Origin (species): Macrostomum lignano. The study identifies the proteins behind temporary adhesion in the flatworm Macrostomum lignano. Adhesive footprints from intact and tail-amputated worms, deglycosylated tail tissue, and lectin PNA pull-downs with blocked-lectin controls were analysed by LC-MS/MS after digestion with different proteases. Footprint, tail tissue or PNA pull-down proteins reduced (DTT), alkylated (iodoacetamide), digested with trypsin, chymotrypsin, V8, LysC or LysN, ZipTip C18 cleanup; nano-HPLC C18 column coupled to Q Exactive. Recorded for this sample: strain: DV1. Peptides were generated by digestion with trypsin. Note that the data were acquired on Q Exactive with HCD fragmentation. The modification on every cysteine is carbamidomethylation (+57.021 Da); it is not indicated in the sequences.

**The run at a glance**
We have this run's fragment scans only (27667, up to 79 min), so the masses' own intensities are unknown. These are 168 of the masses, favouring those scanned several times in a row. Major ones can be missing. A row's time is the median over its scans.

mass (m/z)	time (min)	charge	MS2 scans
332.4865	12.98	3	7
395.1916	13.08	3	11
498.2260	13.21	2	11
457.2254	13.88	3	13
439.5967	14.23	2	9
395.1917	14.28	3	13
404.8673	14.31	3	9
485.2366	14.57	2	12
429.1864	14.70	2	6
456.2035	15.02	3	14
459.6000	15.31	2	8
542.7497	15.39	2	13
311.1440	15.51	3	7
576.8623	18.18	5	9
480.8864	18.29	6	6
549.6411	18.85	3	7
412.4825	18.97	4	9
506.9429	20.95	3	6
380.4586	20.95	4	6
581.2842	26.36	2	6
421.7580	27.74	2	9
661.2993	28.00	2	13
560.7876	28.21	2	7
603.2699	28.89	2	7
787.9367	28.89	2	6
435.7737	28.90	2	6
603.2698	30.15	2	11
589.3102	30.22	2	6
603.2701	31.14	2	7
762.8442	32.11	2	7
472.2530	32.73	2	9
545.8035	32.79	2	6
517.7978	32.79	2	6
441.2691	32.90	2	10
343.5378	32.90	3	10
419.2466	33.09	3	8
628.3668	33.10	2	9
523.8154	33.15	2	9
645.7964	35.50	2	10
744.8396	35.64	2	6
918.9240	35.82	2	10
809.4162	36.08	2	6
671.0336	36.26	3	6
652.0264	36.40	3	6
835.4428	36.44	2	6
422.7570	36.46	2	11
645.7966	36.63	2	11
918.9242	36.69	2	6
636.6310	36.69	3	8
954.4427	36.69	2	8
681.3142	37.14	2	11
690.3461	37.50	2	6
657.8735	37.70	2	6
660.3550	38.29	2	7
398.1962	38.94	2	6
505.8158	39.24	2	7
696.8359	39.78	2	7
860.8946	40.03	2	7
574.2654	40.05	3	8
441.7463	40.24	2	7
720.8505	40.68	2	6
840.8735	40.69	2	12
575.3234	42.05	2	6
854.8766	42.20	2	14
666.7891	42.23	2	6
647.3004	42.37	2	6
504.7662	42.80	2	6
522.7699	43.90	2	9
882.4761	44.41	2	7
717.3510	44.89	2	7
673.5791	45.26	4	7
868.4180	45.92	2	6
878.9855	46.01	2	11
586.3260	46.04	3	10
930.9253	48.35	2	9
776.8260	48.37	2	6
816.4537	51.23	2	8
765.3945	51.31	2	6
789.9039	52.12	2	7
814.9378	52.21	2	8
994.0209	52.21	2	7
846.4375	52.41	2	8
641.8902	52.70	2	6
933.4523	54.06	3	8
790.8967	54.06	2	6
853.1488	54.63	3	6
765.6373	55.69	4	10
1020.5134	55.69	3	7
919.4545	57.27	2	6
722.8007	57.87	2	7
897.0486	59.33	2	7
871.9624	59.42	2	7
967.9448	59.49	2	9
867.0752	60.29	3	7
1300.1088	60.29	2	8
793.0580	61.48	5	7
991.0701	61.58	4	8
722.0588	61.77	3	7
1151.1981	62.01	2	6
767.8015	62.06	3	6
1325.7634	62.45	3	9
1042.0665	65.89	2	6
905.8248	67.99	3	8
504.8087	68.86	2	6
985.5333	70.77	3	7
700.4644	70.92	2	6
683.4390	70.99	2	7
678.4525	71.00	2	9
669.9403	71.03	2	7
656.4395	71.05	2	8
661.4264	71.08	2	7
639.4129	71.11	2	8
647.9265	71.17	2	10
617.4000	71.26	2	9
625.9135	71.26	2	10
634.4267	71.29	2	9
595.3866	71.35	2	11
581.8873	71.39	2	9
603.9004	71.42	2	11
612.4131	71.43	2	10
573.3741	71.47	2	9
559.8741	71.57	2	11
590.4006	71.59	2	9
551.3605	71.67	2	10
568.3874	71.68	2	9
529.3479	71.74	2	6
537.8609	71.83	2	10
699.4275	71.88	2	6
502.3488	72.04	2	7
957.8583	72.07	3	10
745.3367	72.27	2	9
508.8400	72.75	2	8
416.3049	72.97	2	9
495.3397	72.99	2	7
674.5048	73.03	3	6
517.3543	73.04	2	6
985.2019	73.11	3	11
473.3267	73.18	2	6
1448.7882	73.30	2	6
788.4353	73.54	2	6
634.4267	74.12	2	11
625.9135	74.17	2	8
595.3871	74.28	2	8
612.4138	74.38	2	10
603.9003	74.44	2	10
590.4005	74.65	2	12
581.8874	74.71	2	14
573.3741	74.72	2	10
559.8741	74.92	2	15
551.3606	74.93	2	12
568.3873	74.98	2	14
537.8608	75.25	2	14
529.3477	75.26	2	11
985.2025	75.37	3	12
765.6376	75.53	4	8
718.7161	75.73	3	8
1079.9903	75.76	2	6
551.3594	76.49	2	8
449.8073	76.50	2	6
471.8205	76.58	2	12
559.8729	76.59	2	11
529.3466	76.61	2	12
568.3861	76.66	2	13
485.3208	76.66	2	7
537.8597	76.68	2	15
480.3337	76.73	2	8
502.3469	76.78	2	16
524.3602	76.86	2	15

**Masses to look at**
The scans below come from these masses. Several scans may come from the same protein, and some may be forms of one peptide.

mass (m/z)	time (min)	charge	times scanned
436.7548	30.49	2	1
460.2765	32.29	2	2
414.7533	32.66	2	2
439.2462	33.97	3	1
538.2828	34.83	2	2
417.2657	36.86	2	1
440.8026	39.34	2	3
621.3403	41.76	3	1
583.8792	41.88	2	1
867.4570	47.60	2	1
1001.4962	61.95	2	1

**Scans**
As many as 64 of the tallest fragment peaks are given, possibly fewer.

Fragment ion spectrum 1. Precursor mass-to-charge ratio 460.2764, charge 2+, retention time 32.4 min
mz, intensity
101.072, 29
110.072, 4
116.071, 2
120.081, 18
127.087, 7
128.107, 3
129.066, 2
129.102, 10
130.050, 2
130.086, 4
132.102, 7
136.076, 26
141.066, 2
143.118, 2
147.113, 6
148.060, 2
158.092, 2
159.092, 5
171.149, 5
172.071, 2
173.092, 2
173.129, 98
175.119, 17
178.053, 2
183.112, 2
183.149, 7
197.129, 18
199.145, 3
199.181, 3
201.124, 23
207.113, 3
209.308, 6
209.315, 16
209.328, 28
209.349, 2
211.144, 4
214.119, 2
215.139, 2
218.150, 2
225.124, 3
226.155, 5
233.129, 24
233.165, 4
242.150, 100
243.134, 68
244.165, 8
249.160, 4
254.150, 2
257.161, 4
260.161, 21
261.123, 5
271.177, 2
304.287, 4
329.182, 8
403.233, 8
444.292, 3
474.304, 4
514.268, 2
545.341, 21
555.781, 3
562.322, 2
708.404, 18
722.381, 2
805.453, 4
Fragment ions:
  136.076 Y immonium
  158.092 y(1)-NH3+
  175.119 y(1)+
  183.149 a(2)+
  211.144 b(2)+
  257.161 y(2)-NH3+
  403.233 y(7)++
  474.304 y(4)+
  514.268 b(5)-H2O+
  545.341 y(5)+
  708.404 y(6)+
  805.453 y(7)+
Ranked matches:
1. IPYASIVR isolated at M+1, probability 0.90

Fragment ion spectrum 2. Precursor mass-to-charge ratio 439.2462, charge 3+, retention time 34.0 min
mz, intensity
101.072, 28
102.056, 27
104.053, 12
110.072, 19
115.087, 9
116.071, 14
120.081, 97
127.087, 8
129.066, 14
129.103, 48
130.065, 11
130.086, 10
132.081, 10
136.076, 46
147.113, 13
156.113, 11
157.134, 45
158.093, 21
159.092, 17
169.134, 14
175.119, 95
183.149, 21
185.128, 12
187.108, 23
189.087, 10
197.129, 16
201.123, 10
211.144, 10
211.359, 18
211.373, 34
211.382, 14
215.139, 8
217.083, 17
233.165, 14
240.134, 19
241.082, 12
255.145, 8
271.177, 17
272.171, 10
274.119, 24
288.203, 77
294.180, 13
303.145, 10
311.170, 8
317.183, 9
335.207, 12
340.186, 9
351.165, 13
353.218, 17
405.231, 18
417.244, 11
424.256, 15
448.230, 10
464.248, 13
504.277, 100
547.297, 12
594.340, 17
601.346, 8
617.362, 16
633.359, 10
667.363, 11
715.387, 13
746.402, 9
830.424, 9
Fragment ions:
  101.072 Q immonium
  102.056 a(1)+
  158.093 y(1)-NH3+
  175.119 y(1)+
  240.134 b(2)-H2O+
  271.177 y(2)-NH3+
  288.203 y(2)+
  353.218 b(3)-H2O+
  417.244 y(3)+
  424.256 b(4)-H2O+
  464.248 y(8)-H2O++
  504.277 y(4)+
  617.362 y(5)+
  746.402 y(6)+
Ranked matches:
1. EKLAQEISELR, probability 0.90

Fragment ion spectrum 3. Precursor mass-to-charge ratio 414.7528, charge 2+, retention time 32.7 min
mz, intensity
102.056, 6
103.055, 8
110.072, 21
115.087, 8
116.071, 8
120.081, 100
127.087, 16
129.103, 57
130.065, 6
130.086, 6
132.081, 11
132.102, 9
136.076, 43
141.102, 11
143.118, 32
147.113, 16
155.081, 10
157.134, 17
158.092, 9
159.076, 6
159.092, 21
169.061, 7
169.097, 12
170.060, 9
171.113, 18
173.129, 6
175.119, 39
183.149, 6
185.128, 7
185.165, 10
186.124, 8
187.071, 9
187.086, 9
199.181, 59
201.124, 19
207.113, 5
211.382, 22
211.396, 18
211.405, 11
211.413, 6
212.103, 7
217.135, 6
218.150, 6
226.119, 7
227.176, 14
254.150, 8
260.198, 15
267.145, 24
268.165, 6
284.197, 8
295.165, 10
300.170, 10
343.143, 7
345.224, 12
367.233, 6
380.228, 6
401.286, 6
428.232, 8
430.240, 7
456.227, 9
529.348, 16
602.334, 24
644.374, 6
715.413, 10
Fragment ions:
  129.103 y(1)-H2O+
  130.086 y(1)-NH3+
  147.113 y(1)+
  199.181 a(2)+
  227.176 b(2)+
  260.198 y(2)+
  284.197 b(3)+
  602.334 y(6)+
  715.413 y(7)+
Ranked matches:
1. LIGPGMIK, probability 0.99

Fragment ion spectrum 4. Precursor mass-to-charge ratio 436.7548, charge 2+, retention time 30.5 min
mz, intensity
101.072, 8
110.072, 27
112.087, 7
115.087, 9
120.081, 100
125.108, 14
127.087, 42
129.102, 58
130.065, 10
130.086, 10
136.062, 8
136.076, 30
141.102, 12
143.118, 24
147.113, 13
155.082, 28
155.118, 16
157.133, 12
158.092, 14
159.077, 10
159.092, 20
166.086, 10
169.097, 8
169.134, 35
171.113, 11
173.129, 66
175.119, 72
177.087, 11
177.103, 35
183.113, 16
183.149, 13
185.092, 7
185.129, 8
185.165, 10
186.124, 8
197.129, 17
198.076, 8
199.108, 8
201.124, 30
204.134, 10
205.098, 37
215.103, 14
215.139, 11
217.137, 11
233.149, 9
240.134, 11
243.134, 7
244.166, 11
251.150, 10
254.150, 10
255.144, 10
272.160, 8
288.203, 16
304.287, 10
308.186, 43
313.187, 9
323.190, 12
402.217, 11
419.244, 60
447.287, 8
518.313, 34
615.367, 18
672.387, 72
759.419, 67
Fragment ions:
  112.087 R-NH3 immonium
  158.092 y(1)-NH3+
  173.129 a(2)+
  175.119 y(1)+
  183.113 b(2)-H2O+
  201.124 b(2)+
  240.134 b(3)-H2O+
  254.150 int. GPV
  288.203 y(2)+
  308.186 y(5)++
  402.217 y(3)-NH3+
  419.244 y(3)+
  518.313 y(4)+
  615.367 y(5)+
  672.387 y(6)+
  759.419 y(7)+
Ranked matches:
1. LSGPVMIR, probability 0.99

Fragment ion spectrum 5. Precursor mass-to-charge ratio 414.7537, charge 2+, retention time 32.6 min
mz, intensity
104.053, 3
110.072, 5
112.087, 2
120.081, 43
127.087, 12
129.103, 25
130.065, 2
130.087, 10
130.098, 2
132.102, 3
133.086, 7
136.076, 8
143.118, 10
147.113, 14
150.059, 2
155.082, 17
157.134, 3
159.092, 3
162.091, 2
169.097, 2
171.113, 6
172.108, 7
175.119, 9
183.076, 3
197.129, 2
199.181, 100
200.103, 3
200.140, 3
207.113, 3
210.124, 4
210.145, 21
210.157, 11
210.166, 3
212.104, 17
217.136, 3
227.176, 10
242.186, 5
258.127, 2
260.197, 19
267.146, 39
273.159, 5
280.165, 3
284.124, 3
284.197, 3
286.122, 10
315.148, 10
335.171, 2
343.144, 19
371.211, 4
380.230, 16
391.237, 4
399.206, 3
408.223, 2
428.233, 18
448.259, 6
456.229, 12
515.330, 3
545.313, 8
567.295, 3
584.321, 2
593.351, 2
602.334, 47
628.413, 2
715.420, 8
The same precursor as scan 3 and at about the same time. Recurring here: that scan's b(2)+, b(3)+, y(1)+, y(2)+, y(6)+ and y(7)+.
Fragment ions:
  104.053 M immonium
  129.103 y(1)-H2O+
  130.087 y(1)-NH3+
  147.113 y(1)+
  199.181 a(2)+
  212.104 int. GPG
  227.176 b(2)+
  242.186 y(2)-H2O+
  260.197 y(2)+
  273.159 y(5)++
  284.197 b(3)+
  286.122 int. PGM
  343.144 int. GPGM
  391.237 y(3)+
  399.206 int. PGMI
  448.259 y(4)+
  545.313 y(5)+
  602.334 y(6)+
  715.420 y(7)+
Ranked matches:
1. LIGPGMIK, probability 0.99

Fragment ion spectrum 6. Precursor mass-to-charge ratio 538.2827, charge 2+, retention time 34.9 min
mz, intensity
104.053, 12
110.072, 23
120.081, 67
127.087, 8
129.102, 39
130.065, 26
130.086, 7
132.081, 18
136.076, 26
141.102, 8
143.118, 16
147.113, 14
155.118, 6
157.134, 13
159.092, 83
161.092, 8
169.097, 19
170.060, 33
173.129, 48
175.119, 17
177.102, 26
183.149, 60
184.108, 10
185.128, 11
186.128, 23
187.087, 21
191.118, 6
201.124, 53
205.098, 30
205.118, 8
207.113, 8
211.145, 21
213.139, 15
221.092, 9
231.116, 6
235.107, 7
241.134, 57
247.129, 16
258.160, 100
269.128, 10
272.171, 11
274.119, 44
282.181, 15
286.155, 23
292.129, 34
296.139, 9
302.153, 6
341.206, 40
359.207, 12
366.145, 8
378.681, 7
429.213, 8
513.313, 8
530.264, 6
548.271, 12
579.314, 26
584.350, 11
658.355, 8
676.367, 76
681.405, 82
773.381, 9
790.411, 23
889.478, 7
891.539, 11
Fragment ions:
  120.081 F immonium
  129.102 y(1)-H2O+
  130.086 y(1)-NH3+
  147.113 y(1)+
  159.092 W immonium
  258.160 a(2)+
  286.155 b(2)+
  429.213 int. PPSF
  530.264 int. PPSFT
  579.314 y(5)+
  658.355 y(6)-H2O+
  676.367 y(6)+
  773.381 y(7)-NH3+
  790.411 y(7)+
  889.478 y(8)+
Ranked matches:
1. WVNPPSFTK, probability 0.99

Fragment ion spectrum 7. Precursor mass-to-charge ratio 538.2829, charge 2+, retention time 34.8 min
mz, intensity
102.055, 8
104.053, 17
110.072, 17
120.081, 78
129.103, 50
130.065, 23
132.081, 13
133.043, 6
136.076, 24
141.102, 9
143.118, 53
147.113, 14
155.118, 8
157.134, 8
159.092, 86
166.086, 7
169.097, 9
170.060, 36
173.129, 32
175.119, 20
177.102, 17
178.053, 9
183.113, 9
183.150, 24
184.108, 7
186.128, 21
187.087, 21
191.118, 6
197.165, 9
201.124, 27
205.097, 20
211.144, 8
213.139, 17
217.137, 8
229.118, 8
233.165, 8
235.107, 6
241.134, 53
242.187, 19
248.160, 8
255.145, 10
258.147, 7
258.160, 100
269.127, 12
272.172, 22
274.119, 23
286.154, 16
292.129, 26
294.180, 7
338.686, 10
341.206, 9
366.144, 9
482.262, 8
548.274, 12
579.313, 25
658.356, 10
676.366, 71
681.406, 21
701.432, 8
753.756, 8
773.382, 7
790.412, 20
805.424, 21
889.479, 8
The same precursor as scan 6 and at about the same time. The peaks in common include that scan's b(2)+, y(1)+, y(5)+, y(6)+, y(7)+ and y(8)+.
Fragment ions:
  120.081 F immonium
  129.103 y(1)-H2O+
  147.113 y(1)+
  159.092 W immonium
  248.160 y(2)+
  258.160 a(2)+
  286.154 b(2)+
  338.686 y(6)++
  482.262 y(4)+
  579.313 y(5)+
  658.356 y(6)-H2O+
  676.366 y(6)+
  773.382 y(7)-NH3+
  790.412 y(7)+
  889.479 y(8)+
Ranked matches:
1. WVNPPSFTK, probability 0.99

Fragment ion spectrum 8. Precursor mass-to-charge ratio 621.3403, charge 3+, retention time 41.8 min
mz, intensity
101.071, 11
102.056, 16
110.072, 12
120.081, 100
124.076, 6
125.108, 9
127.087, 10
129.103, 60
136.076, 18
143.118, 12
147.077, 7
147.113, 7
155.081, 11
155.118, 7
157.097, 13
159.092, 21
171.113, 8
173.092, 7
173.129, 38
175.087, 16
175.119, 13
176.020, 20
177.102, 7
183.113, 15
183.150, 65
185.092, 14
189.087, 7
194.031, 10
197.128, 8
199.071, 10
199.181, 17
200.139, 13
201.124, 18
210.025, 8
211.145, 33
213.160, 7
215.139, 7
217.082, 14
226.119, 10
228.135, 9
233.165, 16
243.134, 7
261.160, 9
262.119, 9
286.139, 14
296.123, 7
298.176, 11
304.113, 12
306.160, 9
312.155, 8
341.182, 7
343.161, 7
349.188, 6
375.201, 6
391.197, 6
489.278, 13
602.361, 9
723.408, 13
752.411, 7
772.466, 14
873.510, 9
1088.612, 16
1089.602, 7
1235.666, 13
Fragment ions:
  101.071 Q immonium
  102.056 E immonium
  120.081 F immonium
  129.103 y(1)-H2O+
  147.113 y(1)+
  173.129 a(2)+
  183.113 b(2)-H2O+
  201.124 b(2)+
  298.176 int. SPI
  304.113 int. SES
  312.155 b(3)-H2O+
  489.278 y(4)+
  602.361 y(5)+
  723.408 y(13)++
  772.466 y(7)+
  873.510 y(8)+
  1088.612 y(10)+
  1235.666 y(11)+
Ranked matches:
1. LSESPIFSQTGLLGERK, probability 0.99

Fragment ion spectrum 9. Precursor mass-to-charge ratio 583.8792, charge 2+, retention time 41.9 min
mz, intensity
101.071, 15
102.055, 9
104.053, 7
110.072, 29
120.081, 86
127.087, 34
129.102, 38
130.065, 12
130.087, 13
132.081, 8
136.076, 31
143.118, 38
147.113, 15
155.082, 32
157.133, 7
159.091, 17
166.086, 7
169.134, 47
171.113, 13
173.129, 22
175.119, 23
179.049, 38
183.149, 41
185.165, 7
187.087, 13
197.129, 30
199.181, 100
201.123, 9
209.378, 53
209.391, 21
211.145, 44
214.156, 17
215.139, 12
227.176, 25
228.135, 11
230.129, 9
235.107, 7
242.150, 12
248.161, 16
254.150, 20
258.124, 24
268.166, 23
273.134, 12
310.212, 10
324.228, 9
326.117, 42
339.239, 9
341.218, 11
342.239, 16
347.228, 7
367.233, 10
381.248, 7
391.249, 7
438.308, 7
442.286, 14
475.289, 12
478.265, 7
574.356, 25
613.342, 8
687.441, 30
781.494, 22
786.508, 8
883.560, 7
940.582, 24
Fragment ions:
  101.071 Q immonium
  129.102 y(1)-H2O+
  130.087 y(1)-NH3+
  147.113 y(1)+
  199.181 a(2)+
  227.176 b(2)+
  248.161 y(2)+
  254.150 int. GPV
  268.166 int. LGP
  310.212 int. PVL
  341.218 int. LVQ
  347.228 y(3)+
  367.233 int. LGPV
  381.248 b(4)+
  442.286 y(8)++
  475.289 y(4)+
  574.356 y(5)+
  687.441 y(6)+
  786.508 y(7)+
  883.560 y(8)+
  940.582 y(9)+
Ranked matches:
1. LLGPVLVQVTK, probability 0.99

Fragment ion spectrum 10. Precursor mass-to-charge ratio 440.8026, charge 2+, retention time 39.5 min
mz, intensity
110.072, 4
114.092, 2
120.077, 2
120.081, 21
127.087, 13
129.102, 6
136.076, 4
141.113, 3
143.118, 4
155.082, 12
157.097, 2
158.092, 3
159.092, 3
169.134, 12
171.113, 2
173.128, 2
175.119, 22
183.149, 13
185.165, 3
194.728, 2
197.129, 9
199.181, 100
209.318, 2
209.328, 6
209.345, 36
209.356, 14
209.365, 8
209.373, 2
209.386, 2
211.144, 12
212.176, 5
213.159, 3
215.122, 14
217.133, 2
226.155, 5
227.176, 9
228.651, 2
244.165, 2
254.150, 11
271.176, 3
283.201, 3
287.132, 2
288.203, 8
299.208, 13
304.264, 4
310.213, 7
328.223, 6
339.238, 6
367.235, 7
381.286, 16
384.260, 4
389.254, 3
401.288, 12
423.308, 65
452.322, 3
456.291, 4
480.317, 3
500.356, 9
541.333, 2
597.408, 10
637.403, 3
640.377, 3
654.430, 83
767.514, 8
Fragment ions:
  127.087 int. GP-CO
  143.118 int. IG-CO
  155.082 int. GP
  158.092 y(1)-NH3+
  169.134 int. PV-CO
  171.113 int. IG
  175.119 y(1)+
  185.165 int. VL-CO
  197.129 int. PV
  199.181 a(2)+
  213.159 int. VL
  227.176 b(2)+
  254.150 int. GPV
  271.176 y(2)-NH3+
  288.203 y(2)+
  299.208 y(5)++
  310.213 int. PVL
  367.235 int. IGPV
  384.260 y(7)++
  401.288 y(3)+
  452.322 a(5)+
  480.317 b(5)+
  500.356 y(4)+
  597.408 y(5)+
  637.403 y(6)-NH3+
  654.430 y(6)+
  767.514 y(7)+
Ranked matches:
1. LIGPVLIR, probability 0.99

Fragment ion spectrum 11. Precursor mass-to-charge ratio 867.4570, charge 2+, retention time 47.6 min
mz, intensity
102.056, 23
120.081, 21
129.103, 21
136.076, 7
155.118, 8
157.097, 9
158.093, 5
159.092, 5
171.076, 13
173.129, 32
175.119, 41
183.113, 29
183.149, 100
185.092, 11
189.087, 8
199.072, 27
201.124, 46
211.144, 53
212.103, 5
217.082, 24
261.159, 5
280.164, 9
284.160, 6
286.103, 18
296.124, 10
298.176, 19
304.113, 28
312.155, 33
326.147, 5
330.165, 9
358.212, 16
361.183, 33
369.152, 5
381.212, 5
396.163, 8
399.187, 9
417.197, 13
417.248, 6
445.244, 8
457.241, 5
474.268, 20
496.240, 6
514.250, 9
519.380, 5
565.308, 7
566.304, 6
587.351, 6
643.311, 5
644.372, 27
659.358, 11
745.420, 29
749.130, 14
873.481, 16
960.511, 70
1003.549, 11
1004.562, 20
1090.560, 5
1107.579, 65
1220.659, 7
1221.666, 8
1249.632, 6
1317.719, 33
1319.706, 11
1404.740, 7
Relative to scan 8, this peptide measures about 128.10 Da lighter. Recurring here: scan 8's b(2)+. Moved by the same mass: that scan's y(4)+ to 361.183 (y(3)+ here), y(5)+ to 474.268 (y(4)+ here), y(7)+ to 644.372 (y(6)+ here), y(8)+ to 745.420 (y(7)+ here), y(10)+ to 960.511 (y(9)+ here).
Fragment ions:
  102.056 E immonium
  120.081 F immonium
  157.097 int. SP-CO
  158.093 y(1)-NH3+
  173.129 a(2)+
  175.119 y(1)+
  183.113 b(2)-H2O+
  183.149 int. PI-CO
  185.092 int. SP
  189.087 int. SE-CO
  199.072 int. SE-H2O
  201.124 b(2)+
  211.144 int. PI
  217.082 int. SE
  261.159 int. IF
  280.164 int. SPI-H2O
  286.103 int. SES-H2O
  298.176 int. SPI
  304.113 int. SES
  312.155 b(3)-H2O+
  330.165 b(3)+
  358.212 int. PIF
  361.183 y(3)+
  399.187 b(4)-H2O+
  417.197 b(4)+
  445.244 int. SPIF
  457.241 y(4)-NH3+
  474.268 y(4)+
  496.240 b(5)-H2O+
  514.250 b(5)+
  587.351 y(5)+
  644.372 y(6)+
  659.358 y(12)++
  745.420 y(7)+
  873.481 y(8)+
  960.511 y(9)+
  1107.579 y(10)+
  1220.659 y(11)+
  1221.666 y(11)+ isotope
  1317.719 y(12)+
  1404.740 y(13)+
Ranked matches:
1. LSESPIFSQTGLLGER, probability 0.99

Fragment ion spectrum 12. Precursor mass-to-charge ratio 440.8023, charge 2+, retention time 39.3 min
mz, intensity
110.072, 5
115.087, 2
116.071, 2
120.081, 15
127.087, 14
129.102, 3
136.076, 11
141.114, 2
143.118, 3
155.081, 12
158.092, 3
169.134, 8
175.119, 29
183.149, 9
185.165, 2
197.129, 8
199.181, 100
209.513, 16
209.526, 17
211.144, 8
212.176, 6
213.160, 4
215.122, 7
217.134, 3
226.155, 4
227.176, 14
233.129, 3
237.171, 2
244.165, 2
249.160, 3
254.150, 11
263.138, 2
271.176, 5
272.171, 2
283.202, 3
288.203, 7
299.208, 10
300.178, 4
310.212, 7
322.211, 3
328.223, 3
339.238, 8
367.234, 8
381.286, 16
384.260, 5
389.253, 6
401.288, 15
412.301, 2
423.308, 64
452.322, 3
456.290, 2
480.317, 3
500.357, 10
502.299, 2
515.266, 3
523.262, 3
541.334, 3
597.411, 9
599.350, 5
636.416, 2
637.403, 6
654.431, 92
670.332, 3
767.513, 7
The same precursor as scan 10 and at about the same time. Shared peaks include that scan's y(2)+, y(3)+, y(4)+, y(5)+, y(5)++, y(6)+, y(7)+ and y(7)++.
Fragment ions:
  127.087 int. GP-CO
  155.081 int. GP
  158.092 y(1)-NH3+
  169.134 int. PV-CO
  175.119 y(1)+
  185.165 int. VL-CO
  197.129 int. PV
  199.181 a(2)+
  213.160 int. VL
  227.176 b(2)+
  254.150 int. GPV
  271.176 y(2)-NH3+
  288.203 y(2)+
  299.208 y(5)++
  310.212 int. PVL
  367.234 int. IGPV
  384.260 y(7)++
  401.288 y(3)+
  452.322 a(5)+
  480.317 b(5)+
  500.357 y(4)+
  597.411 y(5)+
  637.403 y(6)-NH3+
  654.431 y(6)+
  767.513 y(7)+
Ranked matches:
1. LIGPVLIR, probability 0.99

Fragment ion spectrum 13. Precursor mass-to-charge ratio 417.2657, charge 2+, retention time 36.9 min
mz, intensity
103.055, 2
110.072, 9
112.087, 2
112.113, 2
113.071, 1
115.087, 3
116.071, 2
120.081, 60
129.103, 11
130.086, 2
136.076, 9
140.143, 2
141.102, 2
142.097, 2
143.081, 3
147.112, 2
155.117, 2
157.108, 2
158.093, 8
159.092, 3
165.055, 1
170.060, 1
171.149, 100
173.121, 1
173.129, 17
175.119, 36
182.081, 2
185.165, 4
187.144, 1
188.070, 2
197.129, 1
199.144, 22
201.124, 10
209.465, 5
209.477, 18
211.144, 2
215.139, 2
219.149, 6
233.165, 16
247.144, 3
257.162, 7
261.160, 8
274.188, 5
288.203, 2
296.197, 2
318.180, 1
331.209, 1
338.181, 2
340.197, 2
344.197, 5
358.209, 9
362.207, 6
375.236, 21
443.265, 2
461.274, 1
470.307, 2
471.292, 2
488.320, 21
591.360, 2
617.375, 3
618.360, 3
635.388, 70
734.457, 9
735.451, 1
Fragment ions:
  112.087 R-NH3 immonium
  120.081 F immonium
  157.108 y(1)-H2O+
  158.093 y(1)-NH3+
  171.149 a(2)+
  173.129 int. TV-CO
  175.119 y(1)+
  187.144 int. LT-CO
  197.129 int. LT-H2O
  199.144 b(2)+
  201.124 int. TV
  215.139 int. LT
  219.149 int. VF-CO
  233.165 int. FL-CO
  247.144 int. VF
  257.162 y(2)-NH3+
  261.160 int. FL
  274.188 y(2)+
  344.197 int. FLT-H2O
  358.209 y(3)-NH3+
  362.207 int. FLT
  375.236 y(3)+
  461.274 int. VFLT
  470.307 y(4)-H2O+
  471.292 y(4)-NH3+
  488.320 y(4)+
  617.375 y(5)-H2O+
  618.360 y(5)-NH3+
  635.388 y(5)+
  734.457 y(6)+
Ranked matches:
1. VVFLTVR, probability 0.98

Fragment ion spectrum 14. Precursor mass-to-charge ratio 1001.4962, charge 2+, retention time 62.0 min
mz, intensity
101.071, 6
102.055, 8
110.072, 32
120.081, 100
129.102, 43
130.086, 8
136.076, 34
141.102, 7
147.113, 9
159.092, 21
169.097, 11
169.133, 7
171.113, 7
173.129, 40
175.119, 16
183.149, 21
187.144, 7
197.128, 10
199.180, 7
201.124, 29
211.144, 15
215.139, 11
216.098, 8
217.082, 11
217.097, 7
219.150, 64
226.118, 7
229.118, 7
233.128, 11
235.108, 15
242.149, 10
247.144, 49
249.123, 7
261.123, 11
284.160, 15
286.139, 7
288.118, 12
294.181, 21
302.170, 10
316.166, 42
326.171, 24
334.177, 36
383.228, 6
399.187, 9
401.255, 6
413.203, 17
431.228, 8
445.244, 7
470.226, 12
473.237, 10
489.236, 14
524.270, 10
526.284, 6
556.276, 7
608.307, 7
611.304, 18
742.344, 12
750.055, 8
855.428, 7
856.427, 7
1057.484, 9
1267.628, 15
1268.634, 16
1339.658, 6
Fragment ions:
  102.055 E immonium
  120.081 F immonium
  129.102 y(1)-H2O+
  130.086 y(1)-NH3+
  147.113 y(1)+
  219.150 a(2)+
  247.144 b(2)+
  284.160 int. SLT-H2O
  288.118 int. TDA
  294.181 y(2)+
  302.170 int. SLT
  316.166 b(3)-H2O+
  334.177 b(3)+
  413.203 int. PLSD
  524.270 y(4)+
  526.284 int. PLSDL
  611.304 y(5)+
  742.344 y(6)+
  855.428 y(7)+
  856.427 y(7)+ isotope
  1057.484 y(9)+
  1267.628 y(11)+
  1268.634 y(11)+ isotope
Ranked matches:
1. VFSLTDAPLSDLMSTEFK isolated at M+1, probability 0.99

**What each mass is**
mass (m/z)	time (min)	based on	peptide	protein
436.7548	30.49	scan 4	LSGPVMIR	CUB domain-containing protein (A0A267GF93)
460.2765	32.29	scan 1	IPYASIVR isolated at M+1	CUB domain-containing protein (A0A267GF93)
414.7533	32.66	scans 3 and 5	LIGPGMIK	a variant or close relative of CUB domain-containing protein (A0A267GF93)
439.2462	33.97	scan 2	EKLAQEISELR	Troponin T (A0A267FH39)
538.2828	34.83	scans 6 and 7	WVNPPSFTK	CUB domain-containing protein (A0A267GF93)
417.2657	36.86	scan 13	VVFLTVR	CUB domain-containing protein (A0A267GF93)
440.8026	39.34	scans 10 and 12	LIGPVLIR	CUB domain-containing protein (A0A267GF93)
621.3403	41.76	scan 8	LSESPIFSQTGLLGERK	CUB domain-containing protein (A0A267GF93)
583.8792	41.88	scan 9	LLGPVLVQVTK	a variant or close relative of CUB domain-containing protein (A0A267GF93)
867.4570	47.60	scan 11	LSESPIFSQTGLLGER	CUB domain-containing protein (A0A267GF93)
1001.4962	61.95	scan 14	VFSLTDAPLSDLMSTEFK isolated at M+1	CUB domain-containing protein (A0A267GF93)

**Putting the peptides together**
- Scans 1, 3, 4, 5, 6, 7, 8, 9, 10, 11, 12, 13 and 14: 10 peptides of CUB domain-containing protein (BOX15_Mlig033186g1, A0A267GF93) or of its close relatives.